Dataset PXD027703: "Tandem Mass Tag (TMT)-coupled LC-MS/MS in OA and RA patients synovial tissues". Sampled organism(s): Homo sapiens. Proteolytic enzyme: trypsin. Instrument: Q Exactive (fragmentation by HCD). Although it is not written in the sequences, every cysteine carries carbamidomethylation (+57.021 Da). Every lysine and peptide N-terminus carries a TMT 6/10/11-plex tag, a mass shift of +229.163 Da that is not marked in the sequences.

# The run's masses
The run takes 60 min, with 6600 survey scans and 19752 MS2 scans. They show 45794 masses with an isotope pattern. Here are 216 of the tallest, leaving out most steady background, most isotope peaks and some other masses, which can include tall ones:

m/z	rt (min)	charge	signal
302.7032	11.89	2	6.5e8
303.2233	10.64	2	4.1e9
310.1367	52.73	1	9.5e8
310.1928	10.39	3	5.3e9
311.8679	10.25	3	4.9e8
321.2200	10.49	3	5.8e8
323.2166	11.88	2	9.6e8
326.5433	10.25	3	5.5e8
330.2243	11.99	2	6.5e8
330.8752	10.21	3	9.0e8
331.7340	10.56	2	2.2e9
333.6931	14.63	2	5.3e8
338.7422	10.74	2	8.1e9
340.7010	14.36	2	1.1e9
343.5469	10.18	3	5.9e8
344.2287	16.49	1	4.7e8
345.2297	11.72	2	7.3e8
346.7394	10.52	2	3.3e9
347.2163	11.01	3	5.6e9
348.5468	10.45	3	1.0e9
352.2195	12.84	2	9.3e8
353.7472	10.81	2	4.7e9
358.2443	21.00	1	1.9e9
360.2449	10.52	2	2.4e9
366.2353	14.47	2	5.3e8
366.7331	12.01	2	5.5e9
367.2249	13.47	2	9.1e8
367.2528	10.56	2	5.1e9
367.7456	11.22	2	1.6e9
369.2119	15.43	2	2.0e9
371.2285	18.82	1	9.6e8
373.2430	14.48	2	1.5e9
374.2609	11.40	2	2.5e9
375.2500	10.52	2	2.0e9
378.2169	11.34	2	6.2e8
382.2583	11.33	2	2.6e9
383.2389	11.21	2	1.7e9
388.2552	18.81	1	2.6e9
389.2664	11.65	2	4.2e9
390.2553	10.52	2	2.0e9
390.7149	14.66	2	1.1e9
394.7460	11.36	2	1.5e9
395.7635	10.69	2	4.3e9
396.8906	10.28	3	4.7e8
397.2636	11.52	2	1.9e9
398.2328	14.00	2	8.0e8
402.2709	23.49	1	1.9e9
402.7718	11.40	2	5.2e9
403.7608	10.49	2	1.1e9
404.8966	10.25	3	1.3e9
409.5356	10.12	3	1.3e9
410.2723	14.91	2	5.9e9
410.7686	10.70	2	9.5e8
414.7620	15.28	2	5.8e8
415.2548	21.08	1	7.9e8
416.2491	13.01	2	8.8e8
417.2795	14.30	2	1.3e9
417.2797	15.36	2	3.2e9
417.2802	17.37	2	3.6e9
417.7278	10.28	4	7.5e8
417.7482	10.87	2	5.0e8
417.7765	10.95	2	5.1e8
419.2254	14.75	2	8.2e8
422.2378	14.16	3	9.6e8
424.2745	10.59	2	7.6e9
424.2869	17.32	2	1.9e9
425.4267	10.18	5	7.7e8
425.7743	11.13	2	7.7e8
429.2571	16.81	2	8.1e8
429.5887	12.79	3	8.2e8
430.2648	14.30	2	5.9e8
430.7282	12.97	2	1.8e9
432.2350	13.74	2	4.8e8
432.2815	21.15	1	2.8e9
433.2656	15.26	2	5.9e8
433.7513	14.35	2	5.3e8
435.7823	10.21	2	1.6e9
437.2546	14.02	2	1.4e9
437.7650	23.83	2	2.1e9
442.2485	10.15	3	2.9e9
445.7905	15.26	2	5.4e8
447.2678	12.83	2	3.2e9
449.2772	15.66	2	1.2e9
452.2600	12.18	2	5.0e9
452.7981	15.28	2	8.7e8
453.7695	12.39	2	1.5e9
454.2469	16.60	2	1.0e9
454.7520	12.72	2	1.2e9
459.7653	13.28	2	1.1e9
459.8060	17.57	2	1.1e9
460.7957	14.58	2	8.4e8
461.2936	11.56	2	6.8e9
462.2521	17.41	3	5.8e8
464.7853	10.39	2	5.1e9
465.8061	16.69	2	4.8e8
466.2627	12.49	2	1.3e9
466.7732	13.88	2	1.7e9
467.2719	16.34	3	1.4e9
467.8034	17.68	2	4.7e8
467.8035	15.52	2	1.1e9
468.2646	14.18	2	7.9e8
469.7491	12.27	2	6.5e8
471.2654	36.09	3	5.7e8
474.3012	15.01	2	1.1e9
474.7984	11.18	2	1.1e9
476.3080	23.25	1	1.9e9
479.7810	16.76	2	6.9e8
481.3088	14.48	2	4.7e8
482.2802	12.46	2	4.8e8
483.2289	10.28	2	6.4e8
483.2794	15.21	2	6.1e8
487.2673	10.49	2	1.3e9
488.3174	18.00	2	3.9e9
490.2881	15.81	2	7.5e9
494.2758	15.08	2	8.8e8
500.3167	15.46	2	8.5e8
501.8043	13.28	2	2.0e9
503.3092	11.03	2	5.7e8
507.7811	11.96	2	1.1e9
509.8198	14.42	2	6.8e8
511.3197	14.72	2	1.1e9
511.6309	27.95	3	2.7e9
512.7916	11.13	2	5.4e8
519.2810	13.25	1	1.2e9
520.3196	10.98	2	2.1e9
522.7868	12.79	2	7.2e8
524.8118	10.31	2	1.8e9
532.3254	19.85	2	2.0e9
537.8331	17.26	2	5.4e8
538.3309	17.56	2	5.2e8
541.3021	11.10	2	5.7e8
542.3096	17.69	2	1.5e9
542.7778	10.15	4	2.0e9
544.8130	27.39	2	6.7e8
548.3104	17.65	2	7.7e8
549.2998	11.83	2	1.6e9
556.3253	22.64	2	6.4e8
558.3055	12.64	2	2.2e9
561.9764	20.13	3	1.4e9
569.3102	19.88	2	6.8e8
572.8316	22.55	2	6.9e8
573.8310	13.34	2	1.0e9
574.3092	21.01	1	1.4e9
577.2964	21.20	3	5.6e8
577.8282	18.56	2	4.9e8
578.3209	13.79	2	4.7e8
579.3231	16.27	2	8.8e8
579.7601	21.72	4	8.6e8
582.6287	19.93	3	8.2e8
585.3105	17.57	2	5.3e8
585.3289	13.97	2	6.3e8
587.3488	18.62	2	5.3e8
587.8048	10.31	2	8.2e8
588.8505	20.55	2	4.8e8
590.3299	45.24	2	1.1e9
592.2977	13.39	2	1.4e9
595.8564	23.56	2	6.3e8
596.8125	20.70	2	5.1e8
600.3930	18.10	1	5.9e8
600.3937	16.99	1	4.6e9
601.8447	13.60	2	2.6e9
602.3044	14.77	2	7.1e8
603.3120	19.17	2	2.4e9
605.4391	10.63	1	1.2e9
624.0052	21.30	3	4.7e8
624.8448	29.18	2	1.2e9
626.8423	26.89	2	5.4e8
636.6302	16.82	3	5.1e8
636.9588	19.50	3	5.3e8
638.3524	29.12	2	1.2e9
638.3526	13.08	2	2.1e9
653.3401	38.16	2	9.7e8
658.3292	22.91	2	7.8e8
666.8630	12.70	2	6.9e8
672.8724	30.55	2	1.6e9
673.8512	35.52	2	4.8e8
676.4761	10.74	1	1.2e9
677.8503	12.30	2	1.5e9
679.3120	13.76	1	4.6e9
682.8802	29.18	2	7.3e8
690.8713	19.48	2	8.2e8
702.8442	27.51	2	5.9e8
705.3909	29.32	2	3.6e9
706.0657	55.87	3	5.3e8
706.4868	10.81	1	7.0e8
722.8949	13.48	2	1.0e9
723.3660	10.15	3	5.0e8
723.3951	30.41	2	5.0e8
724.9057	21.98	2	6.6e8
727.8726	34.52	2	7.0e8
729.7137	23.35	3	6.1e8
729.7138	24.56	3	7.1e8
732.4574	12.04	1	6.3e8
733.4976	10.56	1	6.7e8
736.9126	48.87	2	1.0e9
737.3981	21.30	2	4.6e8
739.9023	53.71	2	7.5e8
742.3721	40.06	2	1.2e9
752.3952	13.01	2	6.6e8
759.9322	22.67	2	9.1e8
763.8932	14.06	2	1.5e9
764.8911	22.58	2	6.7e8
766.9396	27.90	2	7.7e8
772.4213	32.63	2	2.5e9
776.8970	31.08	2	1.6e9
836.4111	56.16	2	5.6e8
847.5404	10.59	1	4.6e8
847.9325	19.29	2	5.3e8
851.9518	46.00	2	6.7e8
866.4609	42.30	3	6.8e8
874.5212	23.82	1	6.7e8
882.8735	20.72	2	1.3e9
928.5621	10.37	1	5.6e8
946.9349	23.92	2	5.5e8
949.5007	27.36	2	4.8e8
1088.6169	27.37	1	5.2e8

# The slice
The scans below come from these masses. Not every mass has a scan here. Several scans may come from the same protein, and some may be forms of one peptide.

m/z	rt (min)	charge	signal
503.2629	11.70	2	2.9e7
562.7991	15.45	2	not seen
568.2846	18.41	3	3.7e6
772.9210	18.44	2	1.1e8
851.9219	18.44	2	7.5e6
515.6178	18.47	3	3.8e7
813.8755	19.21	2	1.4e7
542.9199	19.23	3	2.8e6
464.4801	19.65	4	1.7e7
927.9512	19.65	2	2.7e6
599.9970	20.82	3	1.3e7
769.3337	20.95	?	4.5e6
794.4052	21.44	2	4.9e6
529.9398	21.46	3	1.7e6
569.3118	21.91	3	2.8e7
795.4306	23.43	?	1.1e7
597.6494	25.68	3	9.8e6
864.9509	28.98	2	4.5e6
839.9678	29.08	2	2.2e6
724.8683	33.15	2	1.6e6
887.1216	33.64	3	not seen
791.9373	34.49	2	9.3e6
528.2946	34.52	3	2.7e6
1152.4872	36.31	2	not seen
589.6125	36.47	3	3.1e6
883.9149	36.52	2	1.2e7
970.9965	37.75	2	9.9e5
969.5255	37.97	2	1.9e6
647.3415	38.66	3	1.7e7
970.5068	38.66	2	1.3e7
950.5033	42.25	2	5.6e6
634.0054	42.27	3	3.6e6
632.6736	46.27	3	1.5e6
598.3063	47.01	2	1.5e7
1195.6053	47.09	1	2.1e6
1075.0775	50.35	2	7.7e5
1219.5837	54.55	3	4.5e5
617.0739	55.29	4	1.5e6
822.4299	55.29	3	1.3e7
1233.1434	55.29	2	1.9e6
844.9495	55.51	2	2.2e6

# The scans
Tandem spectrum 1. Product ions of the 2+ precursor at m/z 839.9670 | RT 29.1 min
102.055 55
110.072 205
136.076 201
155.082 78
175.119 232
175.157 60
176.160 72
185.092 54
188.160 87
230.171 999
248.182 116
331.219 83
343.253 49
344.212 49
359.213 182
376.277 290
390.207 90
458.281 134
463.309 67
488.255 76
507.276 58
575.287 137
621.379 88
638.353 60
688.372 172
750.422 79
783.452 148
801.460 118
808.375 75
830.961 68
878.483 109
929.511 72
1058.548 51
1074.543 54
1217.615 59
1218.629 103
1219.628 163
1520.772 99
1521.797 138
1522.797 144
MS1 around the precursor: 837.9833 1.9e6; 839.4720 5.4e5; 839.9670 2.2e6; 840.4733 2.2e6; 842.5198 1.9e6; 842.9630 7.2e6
Annotation:
mz,ion
376.277,y1
463.309,y2
621.379,y4
750.422,y5
878.483,y6
359.213,b1
488.255,b2
575.287,b3
688.372,b4
801.460,b5
929.511,b6
1058.548,b7
783.452,b5-18
331.219,a1
830.961,parent-18^2
102.055,Imm-E
230.171,intact tag
Leading candidate: EESLIQESASK
Match probability: 0.99
Protein: Protein bicaudal D homolog 2 (BICD2, Q8TD16)

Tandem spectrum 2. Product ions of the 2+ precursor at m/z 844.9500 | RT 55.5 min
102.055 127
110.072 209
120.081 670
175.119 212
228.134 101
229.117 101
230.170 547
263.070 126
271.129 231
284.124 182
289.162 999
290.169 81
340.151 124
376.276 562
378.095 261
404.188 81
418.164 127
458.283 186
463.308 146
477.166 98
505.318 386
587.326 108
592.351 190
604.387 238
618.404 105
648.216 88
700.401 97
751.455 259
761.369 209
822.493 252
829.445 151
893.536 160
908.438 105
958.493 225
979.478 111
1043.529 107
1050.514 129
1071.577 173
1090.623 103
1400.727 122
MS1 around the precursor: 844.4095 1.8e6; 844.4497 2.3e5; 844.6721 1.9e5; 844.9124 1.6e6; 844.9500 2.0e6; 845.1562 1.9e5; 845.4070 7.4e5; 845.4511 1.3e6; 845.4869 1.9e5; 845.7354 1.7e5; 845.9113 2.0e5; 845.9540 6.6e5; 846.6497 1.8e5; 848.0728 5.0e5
Annotation:
mz,ion
175.119,y1
289.162,y2
404.188,y3
458.283,b2
587.326,b3
700.401,b4
829.445,b5
958.493,b6
1071.577,b7
1400.727,b10
102.055,Imm-E
230.170,intact tag
Leading candidate: LDELEELLTN[Deamidated]NR
Match probability: 0.99
Protein: NADH dehydrogenase [ubiquinone] iron-sulfur protein 2, mitochondrial (NDUFS2, O75306)

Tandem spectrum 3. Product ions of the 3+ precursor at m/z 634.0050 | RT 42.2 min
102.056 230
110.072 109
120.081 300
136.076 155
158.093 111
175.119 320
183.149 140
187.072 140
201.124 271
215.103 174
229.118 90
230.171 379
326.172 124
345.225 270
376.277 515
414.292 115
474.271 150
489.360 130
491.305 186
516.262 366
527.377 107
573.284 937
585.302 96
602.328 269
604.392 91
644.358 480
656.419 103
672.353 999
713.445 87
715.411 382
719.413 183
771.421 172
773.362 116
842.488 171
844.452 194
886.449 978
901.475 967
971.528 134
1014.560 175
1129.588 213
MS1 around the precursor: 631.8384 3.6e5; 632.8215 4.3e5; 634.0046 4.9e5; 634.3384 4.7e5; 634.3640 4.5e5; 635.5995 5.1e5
Annotation:
mz,ion
175.119,y1
345.225,y3
474.271,y4
602.328,y5
715.411,y6
844.452,y7
901.475,y8
1014.560,y9
1129.588,y10
516.262,b3
573.284,b4
672.353,b5
771.421,b6
886.449,b7
158.093,y1-17
585.302,y5-17
644.358,a5
187.072,int(GE)
201.124,int(DI-28)
215.103,int(VD)
229.118,int(DI)
102.056,Imm-E
230.171,intact tag
Leading candidate: NGDGVVDIGELQEGLR
Match probability: 0.99
Protein: Mitochondrial adenyl nucleotide antiporter SLC25A24 (SLC25A24, Q6NUK1)

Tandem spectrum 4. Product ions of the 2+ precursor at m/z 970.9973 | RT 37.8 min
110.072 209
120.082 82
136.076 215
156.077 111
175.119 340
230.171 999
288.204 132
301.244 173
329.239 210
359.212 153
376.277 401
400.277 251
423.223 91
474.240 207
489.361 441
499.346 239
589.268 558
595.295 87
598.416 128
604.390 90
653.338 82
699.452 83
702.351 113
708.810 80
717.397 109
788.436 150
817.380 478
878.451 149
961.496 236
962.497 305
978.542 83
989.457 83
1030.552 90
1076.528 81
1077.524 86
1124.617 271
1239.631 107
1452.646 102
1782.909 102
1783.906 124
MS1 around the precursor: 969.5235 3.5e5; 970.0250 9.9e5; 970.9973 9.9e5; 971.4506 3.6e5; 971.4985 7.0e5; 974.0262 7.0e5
Annotation:
mz,ion
376.277,y1
489.361,y2
604.390,y3
1124.617,y8
359.212,b1
474.240,b2
589.268,b3
702.351,b4
817.380,b5
1452.646,b11
120.082,Imm-F
230.171,intact tag
Leading candidate: EDDLN[Deamidated]SFNATDLK
Match probability: 0.99
Protein: Leukotriene A-4 hydrolase (LTA4H, P09960)

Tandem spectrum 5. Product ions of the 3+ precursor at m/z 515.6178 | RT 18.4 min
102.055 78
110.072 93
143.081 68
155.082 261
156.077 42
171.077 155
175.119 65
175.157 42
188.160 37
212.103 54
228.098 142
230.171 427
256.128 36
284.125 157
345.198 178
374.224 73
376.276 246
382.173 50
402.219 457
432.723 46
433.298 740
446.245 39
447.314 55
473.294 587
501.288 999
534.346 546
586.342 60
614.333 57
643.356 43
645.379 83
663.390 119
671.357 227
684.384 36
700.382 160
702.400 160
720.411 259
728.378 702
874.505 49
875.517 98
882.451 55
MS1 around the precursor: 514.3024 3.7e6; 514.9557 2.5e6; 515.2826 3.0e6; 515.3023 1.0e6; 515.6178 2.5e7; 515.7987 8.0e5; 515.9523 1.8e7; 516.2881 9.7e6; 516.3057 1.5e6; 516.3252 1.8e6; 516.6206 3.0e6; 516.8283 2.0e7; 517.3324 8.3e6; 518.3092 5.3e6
Annotation:
mz,ion
376.276,y1
433.298,y2
534.346,y3
663.390,y4
720.411,y5
345.198,b1
402.219,b2
501.288,b3
614.333,b4
671.357,b5
728.378,b6
882.451,b8
645.379,y4-18
702.400,y5-18
374.224,a2
473.294,a3
586.342,a4
700.382,a6
143.081,int(P[Oxidation]G-28)
155.082,int(GP)
171.077,int(P[Oxidation]G)
212.103,int(GGP)
228.098,int(P[Oxidation]GG)
284.125,int(PGE)
382.173,int(P[Oxidation]GGPG)
102.055,Imm-E
230.171,intact tag
Leading candidate: DGVP[Oxidation]GGPGETGK
Match probability: 0.90
Protein: Collagen alpha-3(VI) chain (COL6A3, P12111)

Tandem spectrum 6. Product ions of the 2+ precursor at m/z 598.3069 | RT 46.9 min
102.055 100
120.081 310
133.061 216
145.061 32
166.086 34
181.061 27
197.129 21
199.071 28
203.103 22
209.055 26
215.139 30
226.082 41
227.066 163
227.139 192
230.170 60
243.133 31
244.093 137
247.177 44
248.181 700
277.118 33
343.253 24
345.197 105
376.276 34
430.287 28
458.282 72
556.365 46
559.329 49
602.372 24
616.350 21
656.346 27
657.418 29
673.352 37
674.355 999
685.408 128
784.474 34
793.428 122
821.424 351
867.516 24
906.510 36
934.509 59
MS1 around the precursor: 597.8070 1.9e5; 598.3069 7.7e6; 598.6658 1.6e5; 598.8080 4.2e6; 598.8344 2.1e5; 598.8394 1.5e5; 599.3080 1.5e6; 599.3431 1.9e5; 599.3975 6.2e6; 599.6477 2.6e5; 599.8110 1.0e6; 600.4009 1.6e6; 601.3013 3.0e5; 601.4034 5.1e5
Annotation:
mz,ion
133.061,y1
345.197,b1
458.282,b2
559.329,b3
674.355,b4
821.424,b5
934.509,b6
244.093,y2-18
656.346,b4-18
430.287,a2
793.428,a5
906.510,a6
197.129,int(LT-18)
215.139,int(LT)
243.133,int(LE)
102.055,Imm-E
120.081,Imm-F
230.170,intact tag
Leading candidate: DLTDFLEN
Match probability: 0.99
Protein: Collagen alpha-3(VI) chain (COL6A3, P12111)

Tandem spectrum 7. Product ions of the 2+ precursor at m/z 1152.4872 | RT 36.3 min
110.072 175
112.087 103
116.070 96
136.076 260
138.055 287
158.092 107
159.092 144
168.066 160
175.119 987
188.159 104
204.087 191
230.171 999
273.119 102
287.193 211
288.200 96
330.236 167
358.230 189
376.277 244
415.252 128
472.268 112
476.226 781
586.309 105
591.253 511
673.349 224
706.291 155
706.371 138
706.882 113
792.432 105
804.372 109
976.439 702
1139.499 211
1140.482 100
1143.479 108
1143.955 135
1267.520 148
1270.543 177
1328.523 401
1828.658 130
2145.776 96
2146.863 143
Annotation:
mz,ion
175.119,y1
476.226,y3
591.253,y4
1328.523,y10
287.193,b1
358.230,b2
415.252,b3
472.268,b4
673.349,b7
976.439,b10
1139.499,b11
1270.543,b12
158.092,y1-17
273.119,y2-17
330.236,a2
1143.479,parent-18^2
1143.955,parent-17^2
112.087,Imm-R-17
136.076,Imm-Y
159.092,Imm-W
230.171,intact tag
Leading candidate: GAGGGGSMGDYMAQEDDWDR
Match probability: 0.99
Protein: Alpha-actinin-4 (ACTN4, O43707)

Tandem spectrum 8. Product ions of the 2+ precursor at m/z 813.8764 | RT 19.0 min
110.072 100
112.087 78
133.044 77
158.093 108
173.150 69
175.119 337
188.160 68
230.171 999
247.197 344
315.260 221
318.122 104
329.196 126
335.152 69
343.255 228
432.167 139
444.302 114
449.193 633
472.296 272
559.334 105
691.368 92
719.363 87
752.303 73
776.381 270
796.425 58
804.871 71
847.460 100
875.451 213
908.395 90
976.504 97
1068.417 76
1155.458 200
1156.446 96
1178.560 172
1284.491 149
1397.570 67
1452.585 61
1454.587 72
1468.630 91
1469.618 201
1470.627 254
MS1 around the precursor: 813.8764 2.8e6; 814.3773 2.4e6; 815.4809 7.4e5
Annotation:
mz,ion
175.119,y1
335.152,y2
449.193,y3
752.303,y6
908.395,y8
1068.417,y9
1155.458,y10
1284.491,y11
343.255,b1
472.296,b2
559.334,b3
719.363,b4
776.381,b5
875.451,b6
976.504,b7
1178.560,b9
158.093,y1-17
318.122,y2-17
432.167,y3-17
315.260,a1
444.302,a2
691.368,a4
847.460,a6
804.871,parent-18^2
112.087,Imm-R-17
133.044,Imm-C(cam)
230.171,intact tag
Leading candidate: LESCGVTSDNCR
Match probability: 0.99
Protein: Ribonuclease inhibitor (RNH1, P13489)

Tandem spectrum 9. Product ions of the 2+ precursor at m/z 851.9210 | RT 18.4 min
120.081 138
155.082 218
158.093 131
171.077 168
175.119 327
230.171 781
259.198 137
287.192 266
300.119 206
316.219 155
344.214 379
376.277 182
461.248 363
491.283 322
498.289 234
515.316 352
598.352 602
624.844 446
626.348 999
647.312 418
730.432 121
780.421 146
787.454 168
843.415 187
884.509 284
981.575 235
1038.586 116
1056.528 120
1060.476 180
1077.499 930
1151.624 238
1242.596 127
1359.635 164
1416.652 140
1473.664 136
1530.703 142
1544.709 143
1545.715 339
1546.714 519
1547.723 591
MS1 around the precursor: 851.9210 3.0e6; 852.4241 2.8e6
Annotation:
mz,ion
175.119,y1
461.248,y4
647.312,y6
1077.499,y10
1359.635,y13
1416.652,y14
287.192,b1
344.214,b2
498.289,b4
626.348,b5
780.421,b7
1056.528,b9
1242.596,b11
158.093,y1-17
1060.476,y10-17
259.198,a1
316.219,a2
598.352,a5
843.415,parent-17^2
155.082,int(GP)
120.081,Imm-F
230.171,intact tag
Leading candidate: GGPGQPGFEGEQGTR
Match probability: 0.99
Protein: Collagen alpha-3(VI) chain (COL6A3, P12111)

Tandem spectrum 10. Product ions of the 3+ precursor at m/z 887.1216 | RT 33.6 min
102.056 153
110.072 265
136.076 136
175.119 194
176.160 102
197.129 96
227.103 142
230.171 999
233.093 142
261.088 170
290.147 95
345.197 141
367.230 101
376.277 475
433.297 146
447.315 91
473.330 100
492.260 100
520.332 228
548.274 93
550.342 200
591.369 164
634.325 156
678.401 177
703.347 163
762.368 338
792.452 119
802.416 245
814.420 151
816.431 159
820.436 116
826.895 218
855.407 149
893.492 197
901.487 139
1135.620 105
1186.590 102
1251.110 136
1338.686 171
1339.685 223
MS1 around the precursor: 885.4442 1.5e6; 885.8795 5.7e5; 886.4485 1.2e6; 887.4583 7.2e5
Annotation:
mz,ion
376.277,y1
433.297,y2
520.332,y3
591.369,y4
678.401,y5
893.492,y7
1135.620,y9
367.230,b1
548.274,b7^2
762.368,b11^2
826.895,b12^2
102.056,Imm-E
110.072,Imm-H
230.171,intact tag
Leading candidate: HAEQERDELADEITNSASGK at M+1
Match probability: 0.99
Protein: Myosin-10 (MYH10, P35580)

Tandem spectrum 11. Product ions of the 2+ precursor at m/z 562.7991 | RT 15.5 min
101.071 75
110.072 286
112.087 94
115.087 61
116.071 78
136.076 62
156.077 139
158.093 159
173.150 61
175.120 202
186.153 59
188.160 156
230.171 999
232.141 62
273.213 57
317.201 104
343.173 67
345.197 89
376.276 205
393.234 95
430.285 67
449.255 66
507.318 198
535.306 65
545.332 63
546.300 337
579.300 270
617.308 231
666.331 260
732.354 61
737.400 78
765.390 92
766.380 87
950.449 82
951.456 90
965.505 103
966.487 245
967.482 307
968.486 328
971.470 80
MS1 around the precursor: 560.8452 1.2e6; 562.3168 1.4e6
Annotation: none
Leading candidate: none found

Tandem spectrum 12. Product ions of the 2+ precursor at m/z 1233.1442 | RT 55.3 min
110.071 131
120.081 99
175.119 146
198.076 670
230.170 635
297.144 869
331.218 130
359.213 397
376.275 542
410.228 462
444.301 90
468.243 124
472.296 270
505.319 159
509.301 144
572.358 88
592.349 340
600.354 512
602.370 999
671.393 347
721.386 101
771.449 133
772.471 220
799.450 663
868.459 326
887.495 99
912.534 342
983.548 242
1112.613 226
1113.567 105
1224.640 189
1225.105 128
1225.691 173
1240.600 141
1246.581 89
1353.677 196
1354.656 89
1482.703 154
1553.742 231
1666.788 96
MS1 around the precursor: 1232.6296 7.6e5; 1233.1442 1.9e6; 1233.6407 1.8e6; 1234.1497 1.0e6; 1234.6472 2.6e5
Annotation:
mz,ion
376.275,y1
505.319,y2
592.349,y3
721.386,y4
868.459,y5
1240.600,y8
1353.677,y9
1482.703,y10
1553.742,y11
359.213,b1
472.296,b2
600.354,b3
671.393,b4
799.450,b5
912.534,b6
1112.613,b8
1225.691,b9
331.218,a1
444.301,a2
572.358,a3
1224.640,parent-17^2
120.081,Imm-F
230.170,intact tag
Leading candidate: ELQAQIAELQEDFESEK
Match probability: 0.99
Protein: Myosin-10 (MYH10, P35580)

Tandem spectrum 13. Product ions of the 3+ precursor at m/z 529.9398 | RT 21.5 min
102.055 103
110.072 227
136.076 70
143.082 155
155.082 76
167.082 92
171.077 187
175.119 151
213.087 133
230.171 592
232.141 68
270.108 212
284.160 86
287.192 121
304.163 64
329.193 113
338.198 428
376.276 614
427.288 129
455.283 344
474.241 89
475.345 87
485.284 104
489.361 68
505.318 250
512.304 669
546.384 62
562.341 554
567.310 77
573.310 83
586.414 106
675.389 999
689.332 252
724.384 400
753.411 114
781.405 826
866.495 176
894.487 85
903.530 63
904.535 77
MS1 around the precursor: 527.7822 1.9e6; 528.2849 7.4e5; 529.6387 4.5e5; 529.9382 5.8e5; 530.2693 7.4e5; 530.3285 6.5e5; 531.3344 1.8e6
Annotation:
mz,ion
175.119,y1
232.141,y2
329.193,y3
485.284,y5
287.192,b1
689.332,b5
102.055,Imm-E
230.171,intact tag
Leading candidate: GETGDLGPM[Oxidation]GVPGR
Match probability: 0.90
Protein: Collagen alpha-3(VI) chain (COL6A3, P12111)

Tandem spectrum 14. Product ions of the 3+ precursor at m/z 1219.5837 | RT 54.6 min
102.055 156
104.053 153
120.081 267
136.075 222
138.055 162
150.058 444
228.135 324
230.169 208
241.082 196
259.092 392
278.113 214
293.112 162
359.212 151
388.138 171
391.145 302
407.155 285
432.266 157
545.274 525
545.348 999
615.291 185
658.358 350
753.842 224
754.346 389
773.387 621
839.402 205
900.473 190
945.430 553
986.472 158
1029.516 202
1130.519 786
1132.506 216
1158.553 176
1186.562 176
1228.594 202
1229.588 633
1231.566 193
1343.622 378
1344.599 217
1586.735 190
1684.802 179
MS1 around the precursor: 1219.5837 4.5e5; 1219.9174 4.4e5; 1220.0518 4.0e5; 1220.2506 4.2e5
Annotation:
mz,ion
839.402,y7
986.472,y8
1228.594,y10
1684.802,y14
432.266,b2
545.348,b3
900.473,b6
1029.516,b7
1158.553,b8
136.075,y2-17^2
102.055,Imm-E
120.081,Imm-F
230.169,intact tag
Leading candidate: TTIPEEEEEEEEAAGVVVEEELFHQQGTP[Oxidation]R
Match probability: 0.35
Other candidates: other (confidence 0.65)
Protein: Lamin-B1 (LMNB1, P20700), if the peptide is right

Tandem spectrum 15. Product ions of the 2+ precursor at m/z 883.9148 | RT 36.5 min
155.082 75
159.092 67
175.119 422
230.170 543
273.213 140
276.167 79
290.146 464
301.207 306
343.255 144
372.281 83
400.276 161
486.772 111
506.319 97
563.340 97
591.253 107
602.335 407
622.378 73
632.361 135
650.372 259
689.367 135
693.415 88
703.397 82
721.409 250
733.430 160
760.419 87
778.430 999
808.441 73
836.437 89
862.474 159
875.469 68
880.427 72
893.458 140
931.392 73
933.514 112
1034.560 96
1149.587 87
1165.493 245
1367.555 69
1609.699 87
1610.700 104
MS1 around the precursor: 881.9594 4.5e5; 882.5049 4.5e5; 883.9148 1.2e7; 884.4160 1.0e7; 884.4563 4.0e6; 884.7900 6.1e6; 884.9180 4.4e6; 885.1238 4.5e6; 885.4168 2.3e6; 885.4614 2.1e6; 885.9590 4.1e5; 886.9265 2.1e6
Annotation:
mz,ion
175.119,y1
290.146,y2
591.253,y4
931.392,y8
1165.493,y10
1367.555,y12
301.207,b1
400.276,b2
602.335,b4
689.367,b5
836.437,b6
893.458,b7
273.213,a1
372.281,a2
808.441,a6
155.082,int(GP)
159.092,Imm-W
230.170,intact tag
Leading candidate: AVSDSFGPGEWDDR
Match probability: 0.99
Protein: Protein lifeguard 3 (TMBIM1, Q969X1)

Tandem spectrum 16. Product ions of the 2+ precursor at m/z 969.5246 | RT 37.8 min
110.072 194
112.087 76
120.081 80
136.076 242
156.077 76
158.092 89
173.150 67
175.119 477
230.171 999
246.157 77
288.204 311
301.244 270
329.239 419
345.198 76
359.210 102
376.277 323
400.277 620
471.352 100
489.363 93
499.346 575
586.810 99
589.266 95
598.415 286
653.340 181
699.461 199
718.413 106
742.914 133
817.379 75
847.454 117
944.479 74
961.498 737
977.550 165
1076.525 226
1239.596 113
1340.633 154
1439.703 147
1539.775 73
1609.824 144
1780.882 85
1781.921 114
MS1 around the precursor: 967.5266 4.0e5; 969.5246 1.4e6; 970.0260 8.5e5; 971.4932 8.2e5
Annotation:
mz,ion
175.119,y1
288.204,y2
718.413,y6
847.454,y7
961.498,y8
1076.525,y9
1239.596,y10
1340.633,y11
1439.703,y12
1609.824,y14
329.239,b1
400.277,b2
499.346,b3
598.415,b4
699.461,b5
977.550,b7
158.092,y1-17
944.479,y8-17
301.244,a1
471.352,a3
112.087,Imm-R-17
136.076,Imm-Y
230.171,intact tag
Leading candidate: VAVVTYN[Deamidated]NEVTTEIR
Match probability: 0.99
Protein: Collagen alpha-3(VI) chain (COL6A3, P12111)

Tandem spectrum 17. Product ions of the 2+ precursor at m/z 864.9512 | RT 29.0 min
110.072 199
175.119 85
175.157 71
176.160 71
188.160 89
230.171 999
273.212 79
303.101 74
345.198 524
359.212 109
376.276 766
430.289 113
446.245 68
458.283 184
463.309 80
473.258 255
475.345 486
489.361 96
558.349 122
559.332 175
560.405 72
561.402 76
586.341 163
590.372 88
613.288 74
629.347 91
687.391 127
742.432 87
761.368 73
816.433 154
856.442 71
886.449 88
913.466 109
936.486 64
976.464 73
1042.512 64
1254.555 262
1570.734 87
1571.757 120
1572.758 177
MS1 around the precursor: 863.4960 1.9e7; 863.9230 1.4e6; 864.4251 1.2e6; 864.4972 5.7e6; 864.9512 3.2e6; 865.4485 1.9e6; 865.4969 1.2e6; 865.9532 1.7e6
Annotation:
mz,ion
376.276,y1
475.345,y2
590.372,y3
913.466,y5
1042.512,y6
345.198,b1
458.283,b2
559.332,b3
687.391,b4
816.433,b5
976.464,b6
1254.555,b8
430.289,a2
856.442,parent-17^2
230.171,intact tag
Leading candidate: DLTQECYDVK
Match probability: 0.99
Protein: Scavenger receptor class A member 3 (SCARA3, Q6AZY7)

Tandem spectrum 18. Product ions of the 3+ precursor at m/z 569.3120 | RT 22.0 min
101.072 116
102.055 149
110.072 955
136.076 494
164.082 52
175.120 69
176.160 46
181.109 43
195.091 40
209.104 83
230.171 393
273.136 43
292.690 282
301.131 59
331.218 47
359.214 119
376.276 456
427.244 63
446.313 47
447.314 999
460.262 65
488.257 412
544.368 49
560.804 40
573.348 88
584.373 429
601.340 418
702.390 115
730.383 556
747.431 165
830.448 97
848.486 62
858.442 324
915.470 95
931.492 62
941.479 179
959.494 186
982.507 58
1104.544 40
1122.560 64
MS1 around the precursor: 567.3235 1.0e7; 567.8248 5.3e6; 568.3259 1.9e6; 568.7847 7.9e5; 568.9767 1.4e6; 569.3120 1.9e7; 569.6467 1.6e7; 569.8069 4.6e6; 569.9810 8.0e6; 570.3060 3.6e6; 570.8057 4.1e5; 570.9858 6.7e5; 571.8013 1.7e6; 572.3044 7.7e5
Annotation:
mz,ion
376.276,y1
447.314,y2
584.373,y3
292.690,y3^2
747.431,y4
848.486,y5
359.214,b1
488.257,b2
601.340,b3
730.383,b4
858.442,b5
959.494,b6
1122.560,b7
941.479,b6-18
1104.544,b7-18
331.218,a1
460.262,a2
573.348,a3
702.390,a4
830.448,a5
931.492,a6
181.109,int(HA-28)
209.104,int(HA)
273.136,int(YH-28)
301.131,int(YH)
101.072,Imm-Q
102.055,Imm-E
110.072,Imm-H
136.076,Imm-Y
230.171,intact tag
Leading candidate: EELEQTYHAK
Match probability: 0.99
Protein: Lamin-B1 (LMNB1, P20700)

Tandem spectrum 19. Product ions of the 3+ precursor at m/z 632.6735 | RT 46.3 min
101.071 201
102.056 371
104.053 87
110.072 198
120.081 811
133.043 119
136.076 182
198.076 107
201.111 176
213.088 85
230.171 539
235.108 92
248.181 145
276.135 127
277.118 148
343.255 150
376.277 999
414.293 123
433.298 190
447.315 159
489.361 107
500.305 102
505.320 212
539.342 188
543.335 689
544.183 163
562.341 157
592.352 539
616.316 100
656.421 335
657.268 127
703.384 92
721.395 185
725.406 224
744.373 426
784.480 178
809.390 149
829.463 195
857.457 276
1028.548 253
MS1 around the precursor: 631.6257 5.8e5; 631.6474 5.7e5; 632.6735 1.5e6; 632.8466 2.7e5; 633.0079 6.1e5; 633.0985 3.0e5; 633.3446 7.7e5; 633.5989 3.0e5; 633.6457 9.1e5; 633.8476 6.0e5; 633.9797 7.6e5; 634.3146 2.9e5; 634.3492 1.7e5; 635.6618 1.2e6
Relative to scan 12, the neutral mass is about 569.28 Da lighter. Shared peaks include scan 12's y1, y2, y3 and y4. Moved by the same mass: scan 12's b6 to 343.255 (b1 here), b8 to 543.335 (b3 here), b9 to 656.421 (b4 here).
Annotation:
mz,ion
376.277,y1
505.320,y2
592.352,y3
721.395,y4
343.255,b1
414.293,b2
543.335,b3
656.421,b4
784.480,b5
1028.548,b7
703.384,y4-18
277.118,int(FE)
101.071,Imm-Q
102.056,Imm-E
120.081,Imm-F
230.171,intact tag
Leading candidate: IAELQEDFESEK
Match probability: 0.99
Protein: Myosin-10 (MYH10, P35580)

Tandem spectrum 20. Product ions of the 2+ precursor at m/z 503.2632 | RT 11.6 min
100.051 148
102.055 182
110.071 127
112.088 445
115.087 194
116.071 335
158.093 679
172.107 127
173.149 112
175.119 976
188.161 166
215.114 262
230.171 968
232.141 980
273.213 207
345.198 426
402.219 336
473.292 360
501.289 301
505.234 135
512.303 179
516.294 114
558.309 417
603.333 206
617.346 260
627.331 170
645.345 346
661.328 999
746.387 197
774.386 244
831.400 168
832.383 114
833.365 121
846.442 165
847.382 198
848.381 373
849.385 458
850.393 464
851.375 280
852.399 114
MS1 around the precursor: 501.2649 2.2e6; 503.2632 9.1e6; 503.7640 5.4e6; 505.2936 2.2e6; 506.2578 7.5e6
Annotation:
mz,ion
175.119,y1
232.141,y2
505.234,y5
661.328,y7
345.198,b1
402.219,b2
501.289,b3
558.309,b4
645.345,b5
774.386,b6
831.400,b7
158.093,y1-17
215.114,y2-17
627.331,b5-18
473.292,a3
617.346,a5
746.387,a6
102.055,Imm-E
112.088,Imm-R-17
230.171,intact tag
Leading candidate: DGVGSEGR
Match probability: 0.99
Protein: Collagen alpha-3(VI) chain (COL6A3, P12111)

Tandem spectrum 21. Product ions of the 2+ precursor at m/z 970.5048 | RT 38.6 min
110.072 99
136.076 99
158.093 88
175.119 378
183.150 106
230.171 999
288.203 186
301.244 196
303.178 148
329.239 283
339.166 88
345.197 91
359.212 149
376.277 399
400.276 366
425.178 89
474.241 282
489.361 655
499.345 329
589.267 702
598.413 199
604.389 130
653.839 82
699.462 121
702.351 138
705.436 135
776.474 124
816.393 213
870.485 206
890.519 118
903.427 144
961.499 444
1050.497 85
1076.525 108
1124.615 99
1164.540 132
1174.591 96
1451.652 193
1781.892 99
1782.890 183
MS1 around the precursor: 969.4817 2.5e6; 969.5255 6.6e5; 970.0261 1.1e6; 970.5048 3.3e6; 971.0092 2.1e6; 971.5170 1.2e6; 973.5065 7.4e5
Compared with scan 4, this peptide measures about 0.98 Da lighter. Shared peaks include scan 4's b1, b2, b3, b4, y1, y2, y3 and y8. Moved by the same mass: that scan's b5 to 816.393, b11 to 1451.652.
Annotation:
mz,ion
376.277,y1
489.361,y2
604.389,y3
705.436,y4
776.474,y5
890.519,y6
1124.615,y8
359.212,b1
474.241,b2
589.267,b3
702.351,b4
816.393,b5
903.427,b6
1050.497,b7
1164.540,b8
1451.652,b11
961.499,parent-18^2
230.171,intact tag
Leading candidate: EDDLNSFNATDLK
Match probability: 0.99
Protein: Leukotriene A-4 hydrolase (LTA4H, P09960)

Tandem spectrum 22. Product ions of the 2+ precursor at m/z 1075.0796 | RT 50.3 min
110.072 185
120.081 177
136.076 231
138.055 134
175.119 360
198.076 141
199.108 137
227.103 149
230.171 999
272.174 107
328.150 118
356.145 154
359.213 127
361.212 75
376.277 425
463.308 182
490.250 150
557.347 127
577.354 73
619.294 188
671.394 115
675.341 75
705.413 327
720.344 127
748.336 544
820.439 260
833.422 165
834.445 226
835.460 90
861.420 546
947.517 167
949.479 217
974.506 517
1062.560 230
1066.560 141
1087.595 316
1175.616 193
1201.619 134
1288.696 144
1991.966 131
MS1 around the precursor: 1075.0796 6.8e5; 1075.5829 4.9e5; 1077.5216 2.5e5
Annotation:
mz,ion
376.277,y1
463.308,y2
577.354,y3
705.413,y4
820.439,y5
949.479,y6
1062.560,y7
361.212,b1
490.250,b2
619.294,b3
748.336,b4
861.420,b5
974.506,b6
1087.595,b7
720.344,a4
833.422,a5
1066.560,parent-17^2
230.171,intact tag
Leading candidate: MEEEILLLEDQNSK
Match probability: 0.99
Protein: Myosin-10 (MYH10, P35580)

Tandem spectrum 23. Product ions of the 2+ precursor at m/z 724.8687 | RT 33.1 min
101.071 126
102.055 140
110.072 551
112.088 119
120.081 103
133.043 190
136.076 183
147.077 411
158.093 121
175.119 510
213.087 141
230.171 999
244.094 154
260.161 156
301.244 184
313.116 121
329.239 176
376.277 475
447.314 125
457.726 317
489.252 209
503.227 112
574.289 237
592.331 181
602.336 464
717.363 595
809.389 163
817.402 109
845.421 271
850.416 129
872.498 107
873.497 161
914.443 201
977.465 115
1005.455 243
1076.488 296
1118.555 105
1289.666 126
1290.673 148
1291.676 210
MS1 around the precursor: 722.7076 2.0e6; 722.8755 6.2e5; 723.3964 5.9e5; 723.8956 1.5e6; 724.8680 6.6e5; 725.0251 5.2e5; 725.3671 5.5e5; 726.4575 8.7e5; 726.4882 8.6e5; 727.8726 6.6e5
Annotation:
mz,ion
147.077,y1
260.161,y2
489.252,b3
602.336,b4
717.363,b5
845.421,b6
1005.455,b7
1076.488,b8
101.071,Imm-Q
133.043,Imm-C(cam)
230.171,intact tag
Leading candidate: GDSIDQCALIQ
Match probability: 0.99
Protein: Collagen alpha-3(VI) chain (COL6A3, P12111)

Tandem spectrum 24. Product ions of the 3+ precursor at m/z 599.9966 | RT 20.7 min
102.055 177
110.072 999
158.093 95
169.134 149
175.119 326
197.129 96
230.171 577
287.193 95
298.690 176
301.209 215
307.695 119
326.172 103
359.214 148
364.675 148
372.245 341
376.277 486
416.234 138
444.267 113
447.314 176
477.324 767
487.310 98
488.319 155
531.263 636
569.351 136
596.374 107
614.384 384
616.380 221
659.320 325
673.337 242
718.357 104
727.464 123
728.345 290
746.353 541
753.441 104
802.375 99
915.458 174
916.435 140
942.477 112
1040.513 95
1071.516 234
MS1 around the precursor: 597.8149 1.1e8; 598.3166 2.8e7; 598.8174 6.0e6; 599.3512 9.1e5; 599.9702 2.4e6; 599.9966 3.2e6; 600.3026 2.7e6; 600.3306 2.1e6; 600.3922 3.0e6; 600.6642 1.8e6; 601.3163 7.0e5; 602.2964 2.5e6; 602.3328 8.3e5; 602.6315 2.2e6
Annotation:
mz,ion
376.277,y1
477.324,y2
614.384,y3
307.695,y3^2
727.464,y4
287.193,b1
416.234,b2
531.263,b3
659.320,b4
746.353,b5
942.477,b7
1071.516,b8
596.374,y3-18
298.690,y3-18^2
728.345,b5-18
718.357,a5
169.134,int(PV-28)
197.129,int(PV)
326.172,int(PVE)
102.055,Imm-E
110.072,Imm-H
230.171,intact tag
Leading candidate: GEN[Deamidated]QSPVELHTK
Match probability: 0.99
Protein: Carbonic anhydrase 3 (CA3, P07451)

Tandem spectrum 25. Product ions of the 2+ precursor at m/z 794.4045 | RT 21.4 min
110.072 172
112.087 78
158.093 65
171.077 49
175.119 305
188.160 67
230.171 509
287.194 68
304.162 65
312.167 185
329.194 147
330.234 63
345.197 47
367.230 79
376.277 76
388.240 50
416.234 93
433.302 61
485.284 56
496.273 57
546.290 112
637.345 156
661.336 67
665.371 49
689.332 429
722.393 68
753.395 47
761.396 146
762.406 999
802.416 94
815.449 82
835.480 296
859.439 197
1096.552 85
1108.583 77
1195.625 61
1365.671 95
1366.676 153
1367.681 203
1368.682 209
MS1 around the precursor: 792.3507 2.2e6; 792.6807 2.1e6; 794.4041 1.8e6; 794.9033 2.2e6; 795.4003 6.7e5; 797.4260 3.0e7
Same neutral mass as scan 13, in a different charge state and at about the same time. Recurring here: scan 13's b1, b5, y1, y3 and y5.
Annotation:
mz,ion
175.119,y1
329.194,y3
485.284,y5
287.194,b1
416.234,b2
689.332,b5
802.416,b6
859.439,b7
158.093,y1-17
312.167,y3-17
665.371,y7-64
722.393,y8-64
835.480,y9-64
1108.583,y12-64
1096.552,b10-64
1195.625,b11-64
388.240,a2
661.336,a5
762.406,parent-64^2
112.087,Imm-R-17
230.171,intact tag
Leading candidate: GETGDLGPM[Oxidation]GVPGR
Match probability: 0.99
Protein: Collagen alpha-3(VI) chain (COL6A3, P12111)

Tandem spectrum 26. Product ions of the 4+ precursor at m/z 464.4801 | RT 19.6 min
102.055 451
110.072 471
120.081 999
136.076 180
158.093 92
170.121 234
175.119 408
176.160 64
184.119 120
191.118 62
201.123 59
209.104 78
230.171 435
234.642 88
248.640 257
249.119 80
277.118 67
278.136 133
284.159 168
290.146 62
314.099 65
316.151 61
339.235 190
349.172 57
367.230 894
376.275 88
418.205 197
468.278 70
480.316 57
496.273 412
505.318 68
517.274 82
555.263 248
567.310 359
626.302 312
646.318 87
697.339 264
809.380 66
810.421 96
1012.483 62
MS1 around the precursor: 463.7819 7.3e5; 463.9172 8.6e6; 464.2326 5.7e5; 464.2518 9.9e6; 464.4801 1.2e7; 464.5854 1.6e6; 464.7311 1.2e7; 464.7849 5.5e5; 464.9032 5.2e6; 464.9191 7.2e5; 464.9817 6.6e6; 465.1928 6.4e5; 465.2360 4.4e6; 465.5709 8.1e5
Annotation:
mz,ion
175.119,y1
290.146,y2
418.205,y3
555.263,y4
278.136,y4^2
626.302,y5
697.339,y6
349.172,y6^2
810.421,y7
1012.483,y9
367.230,b1
184.119,b1^2
496.273,b2
248.640,b2^2
567.310,b3
284.159,b3^2
158.093,y1-17
339.235,a1
468.278,a2
209.104,int(AH)
277.118,int(FE)
316.151,int(SDL)
102.055,Imm-E
110.072,Imm-H
120.081,Imm-F
230.171,intact tag
Leading candidate: HEAFESDLAAHQDR
Match probability: 0.99
Protein: Alpha-actinin-4 (ACTN4, O43707) (or a close relative)

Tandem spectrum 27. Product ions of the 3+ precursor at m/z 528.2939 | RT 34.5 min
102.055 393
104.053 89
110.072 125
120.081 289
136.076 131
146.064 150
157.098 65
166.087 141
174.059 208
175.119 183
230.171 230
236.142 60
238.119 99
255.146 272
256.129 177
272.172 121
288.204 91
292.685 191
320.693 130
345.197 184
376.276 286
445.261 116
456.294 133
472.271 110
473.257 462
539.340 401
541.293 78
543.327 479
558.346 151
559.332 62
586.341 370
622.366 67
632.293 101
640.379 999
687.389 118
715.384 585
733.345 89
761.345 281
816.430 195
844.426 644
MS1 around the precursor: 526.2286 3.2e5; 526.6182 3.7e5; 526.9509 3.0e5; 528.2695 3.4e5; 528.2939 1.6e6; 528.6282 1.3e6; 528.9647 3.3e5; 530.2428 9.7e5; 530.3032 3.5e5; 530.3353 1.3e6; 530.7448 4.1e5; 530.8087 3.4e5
Annotation:
mz,ion
175.119,y1
272.172,y2
456.294,y4
543.327,y5
640.379,y6
320.693,y6^2
345.197,b1
473.257,b2
586.341,b3
715.384,b4
844.426,b5
255.146,y2-17
622.366,y6-18
445.261,a2
558.346,a3
687.389,a4
816.430,a5
238.119,int(PSA-18)
256.129,int(PSA)
102.055,Imm-E
230.171,intact tag
Leading candidate: N[Deamidated]QLEEVPSALPR
Match probability: 0.98
Protein: Prolargin (PRELP, P51888)

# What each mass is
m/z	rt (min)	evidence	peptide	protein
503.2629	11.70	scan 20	DGVGSEGR	COL6A3
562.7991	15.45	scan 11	no label	-
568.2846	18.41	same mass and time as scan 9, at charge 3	GGPGQPGFEGEQGTR	COL6A3
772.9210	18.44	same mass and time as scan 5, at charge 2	DGVP[Oxidation]GGPGETGK	COL6A3
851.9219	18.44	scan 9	GGPGQPGFEGEQGTR	COL6A3
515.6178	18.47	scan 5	DGVP[Oxidation]GGPGETGK	COL6A3
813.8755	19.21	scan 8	LESCGVTSDNCR	RNH1
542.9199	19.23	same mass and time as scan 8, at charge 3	LESCGVTSDNCR	RNH1
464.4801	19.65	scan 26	HEAFESDLAAHQDR	ACTN4 (or a close relative)
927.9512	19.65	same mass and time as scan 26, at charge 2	HEAFESDLAAHQDR	ACTN4 (or a close relative)
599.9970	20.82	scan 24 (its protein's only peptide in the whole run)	GEN[Deamidated]QSPVELHTK	CA3 (rests on one peptide)
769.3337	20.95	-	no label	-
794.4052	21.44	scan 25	GETGDLGPM[Oxidation]GVPGR	COL6A3
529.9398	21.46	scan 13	GETGDLGPM[Oxidation]GVPGR	COL6A3
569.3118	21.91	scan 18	EELEQTYHAK	LMNB1
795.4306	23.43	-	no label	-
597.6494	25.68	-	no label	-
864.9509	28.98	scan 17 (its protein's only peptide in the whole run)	DLTQECYDVK	SCARA3 (rests on one peptide)
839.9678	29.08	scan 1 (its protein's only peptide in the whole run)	EESLIQESASK	BICD2 (rests on one peptide)
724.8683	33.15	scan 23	GDSIDQCALIQ	COL6A3
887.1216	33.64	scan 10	HAEQERDELADEITNSASGK at M+1	MYH10
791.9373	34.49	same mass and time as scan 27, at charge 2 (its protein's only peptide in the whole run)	N[Deamidated]QLEEVPSALPR	PRELP (rests on one peptide)
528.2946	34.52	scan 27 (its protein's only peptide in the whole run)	N[Deamidated]QLEEVPSALPR	PRELP (rests on one peptide)
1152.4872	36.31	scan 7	GAGGGGSMGDYMAQEDDWDR	ACTN4
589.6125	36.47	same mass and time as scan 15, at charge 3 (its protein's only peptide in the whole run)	AVSDSFGPGEWDDR	TMBIM1 (rests on one peptide)
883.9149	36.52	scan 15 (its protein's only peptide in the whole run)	AVSDSFGPGEWDDR	TMBIM1 (rests on one peptide)
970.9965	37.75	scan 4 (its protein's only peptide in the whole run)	EDDLN[Deamidated]SFNATDLK	LTA4H (rests on one peptide)
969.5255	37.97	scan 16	VAVVTYN[Deamidated]NEVTTEIR	COL6A3
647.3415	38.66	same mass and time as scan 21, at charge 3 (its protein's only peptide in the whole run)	EDDLNSFNATDLK	LTA4H (rests on one peptide)
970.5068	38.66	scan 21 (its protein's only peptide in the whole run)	EDDLNSFNATDLK	LTA4H (rests on one peptide)
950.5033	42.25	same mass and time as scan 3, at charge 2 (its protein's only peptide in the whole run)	NGDGVVDIGELQEGLR	SLC25A24 (rests on one peptide)
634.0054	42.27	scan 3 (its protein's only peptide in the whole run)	NGDGVVDIGELQEGLR	SLC25A24 (rests on one peptide)
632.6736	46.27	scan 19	IAELQEDFESEK	MYH10
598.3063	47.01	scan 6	DLTDFLEN	COL6A3
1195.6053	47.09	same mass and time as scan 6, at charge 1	DLTDFLEN	COL6A3
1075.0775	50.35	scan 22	MEEEILLLEDQNSK	MYH10
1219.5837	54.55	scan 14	TTIPEEEEEEEEAAGVVVEEELFHQQGTP[Oxidation]R (only a guess)	LMNB1, if the peptide is right
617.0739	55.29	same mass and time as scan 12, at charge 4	ELQAQIAELQEDFESEK	MYH10
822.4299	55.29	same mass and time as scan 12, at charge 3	ELQAQIAELQEDFESEK	MYH10
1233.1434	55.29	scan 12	ELQAQIAELQEDFESEK	MYH10
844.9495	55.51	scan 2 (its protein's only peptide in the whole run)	LDELEELLTN[Deamidated]NR	NDUFS2 (rests on one peptide)

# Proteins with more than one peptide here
- Scans 5, 6, 9, 13, 16, 20, 23 and 25: 7 peptides of Collagen alpha-3(VI) chain (COL6A3, P12111). These scans cover residues 2171-2196, 2213-2227, 2299-2306, 2371-2381, 2445-2459 and 2573-2580 of its 3177 residues.
- Scans 7 and 26: 2 peptides of Alpha-actinin-4 (ACTN4, O43707). These scans cover residues 21-40 and 456-469 of its 911 residues. 1 of the peptides could also come from a close relative.
- Scans 10, 12, 19 and 22: 4 peptides of Myosin-10 (MYH10, P35580). These scans cover residues 983-996, 1115-1131 and 1705-1724 of its 1976 residues.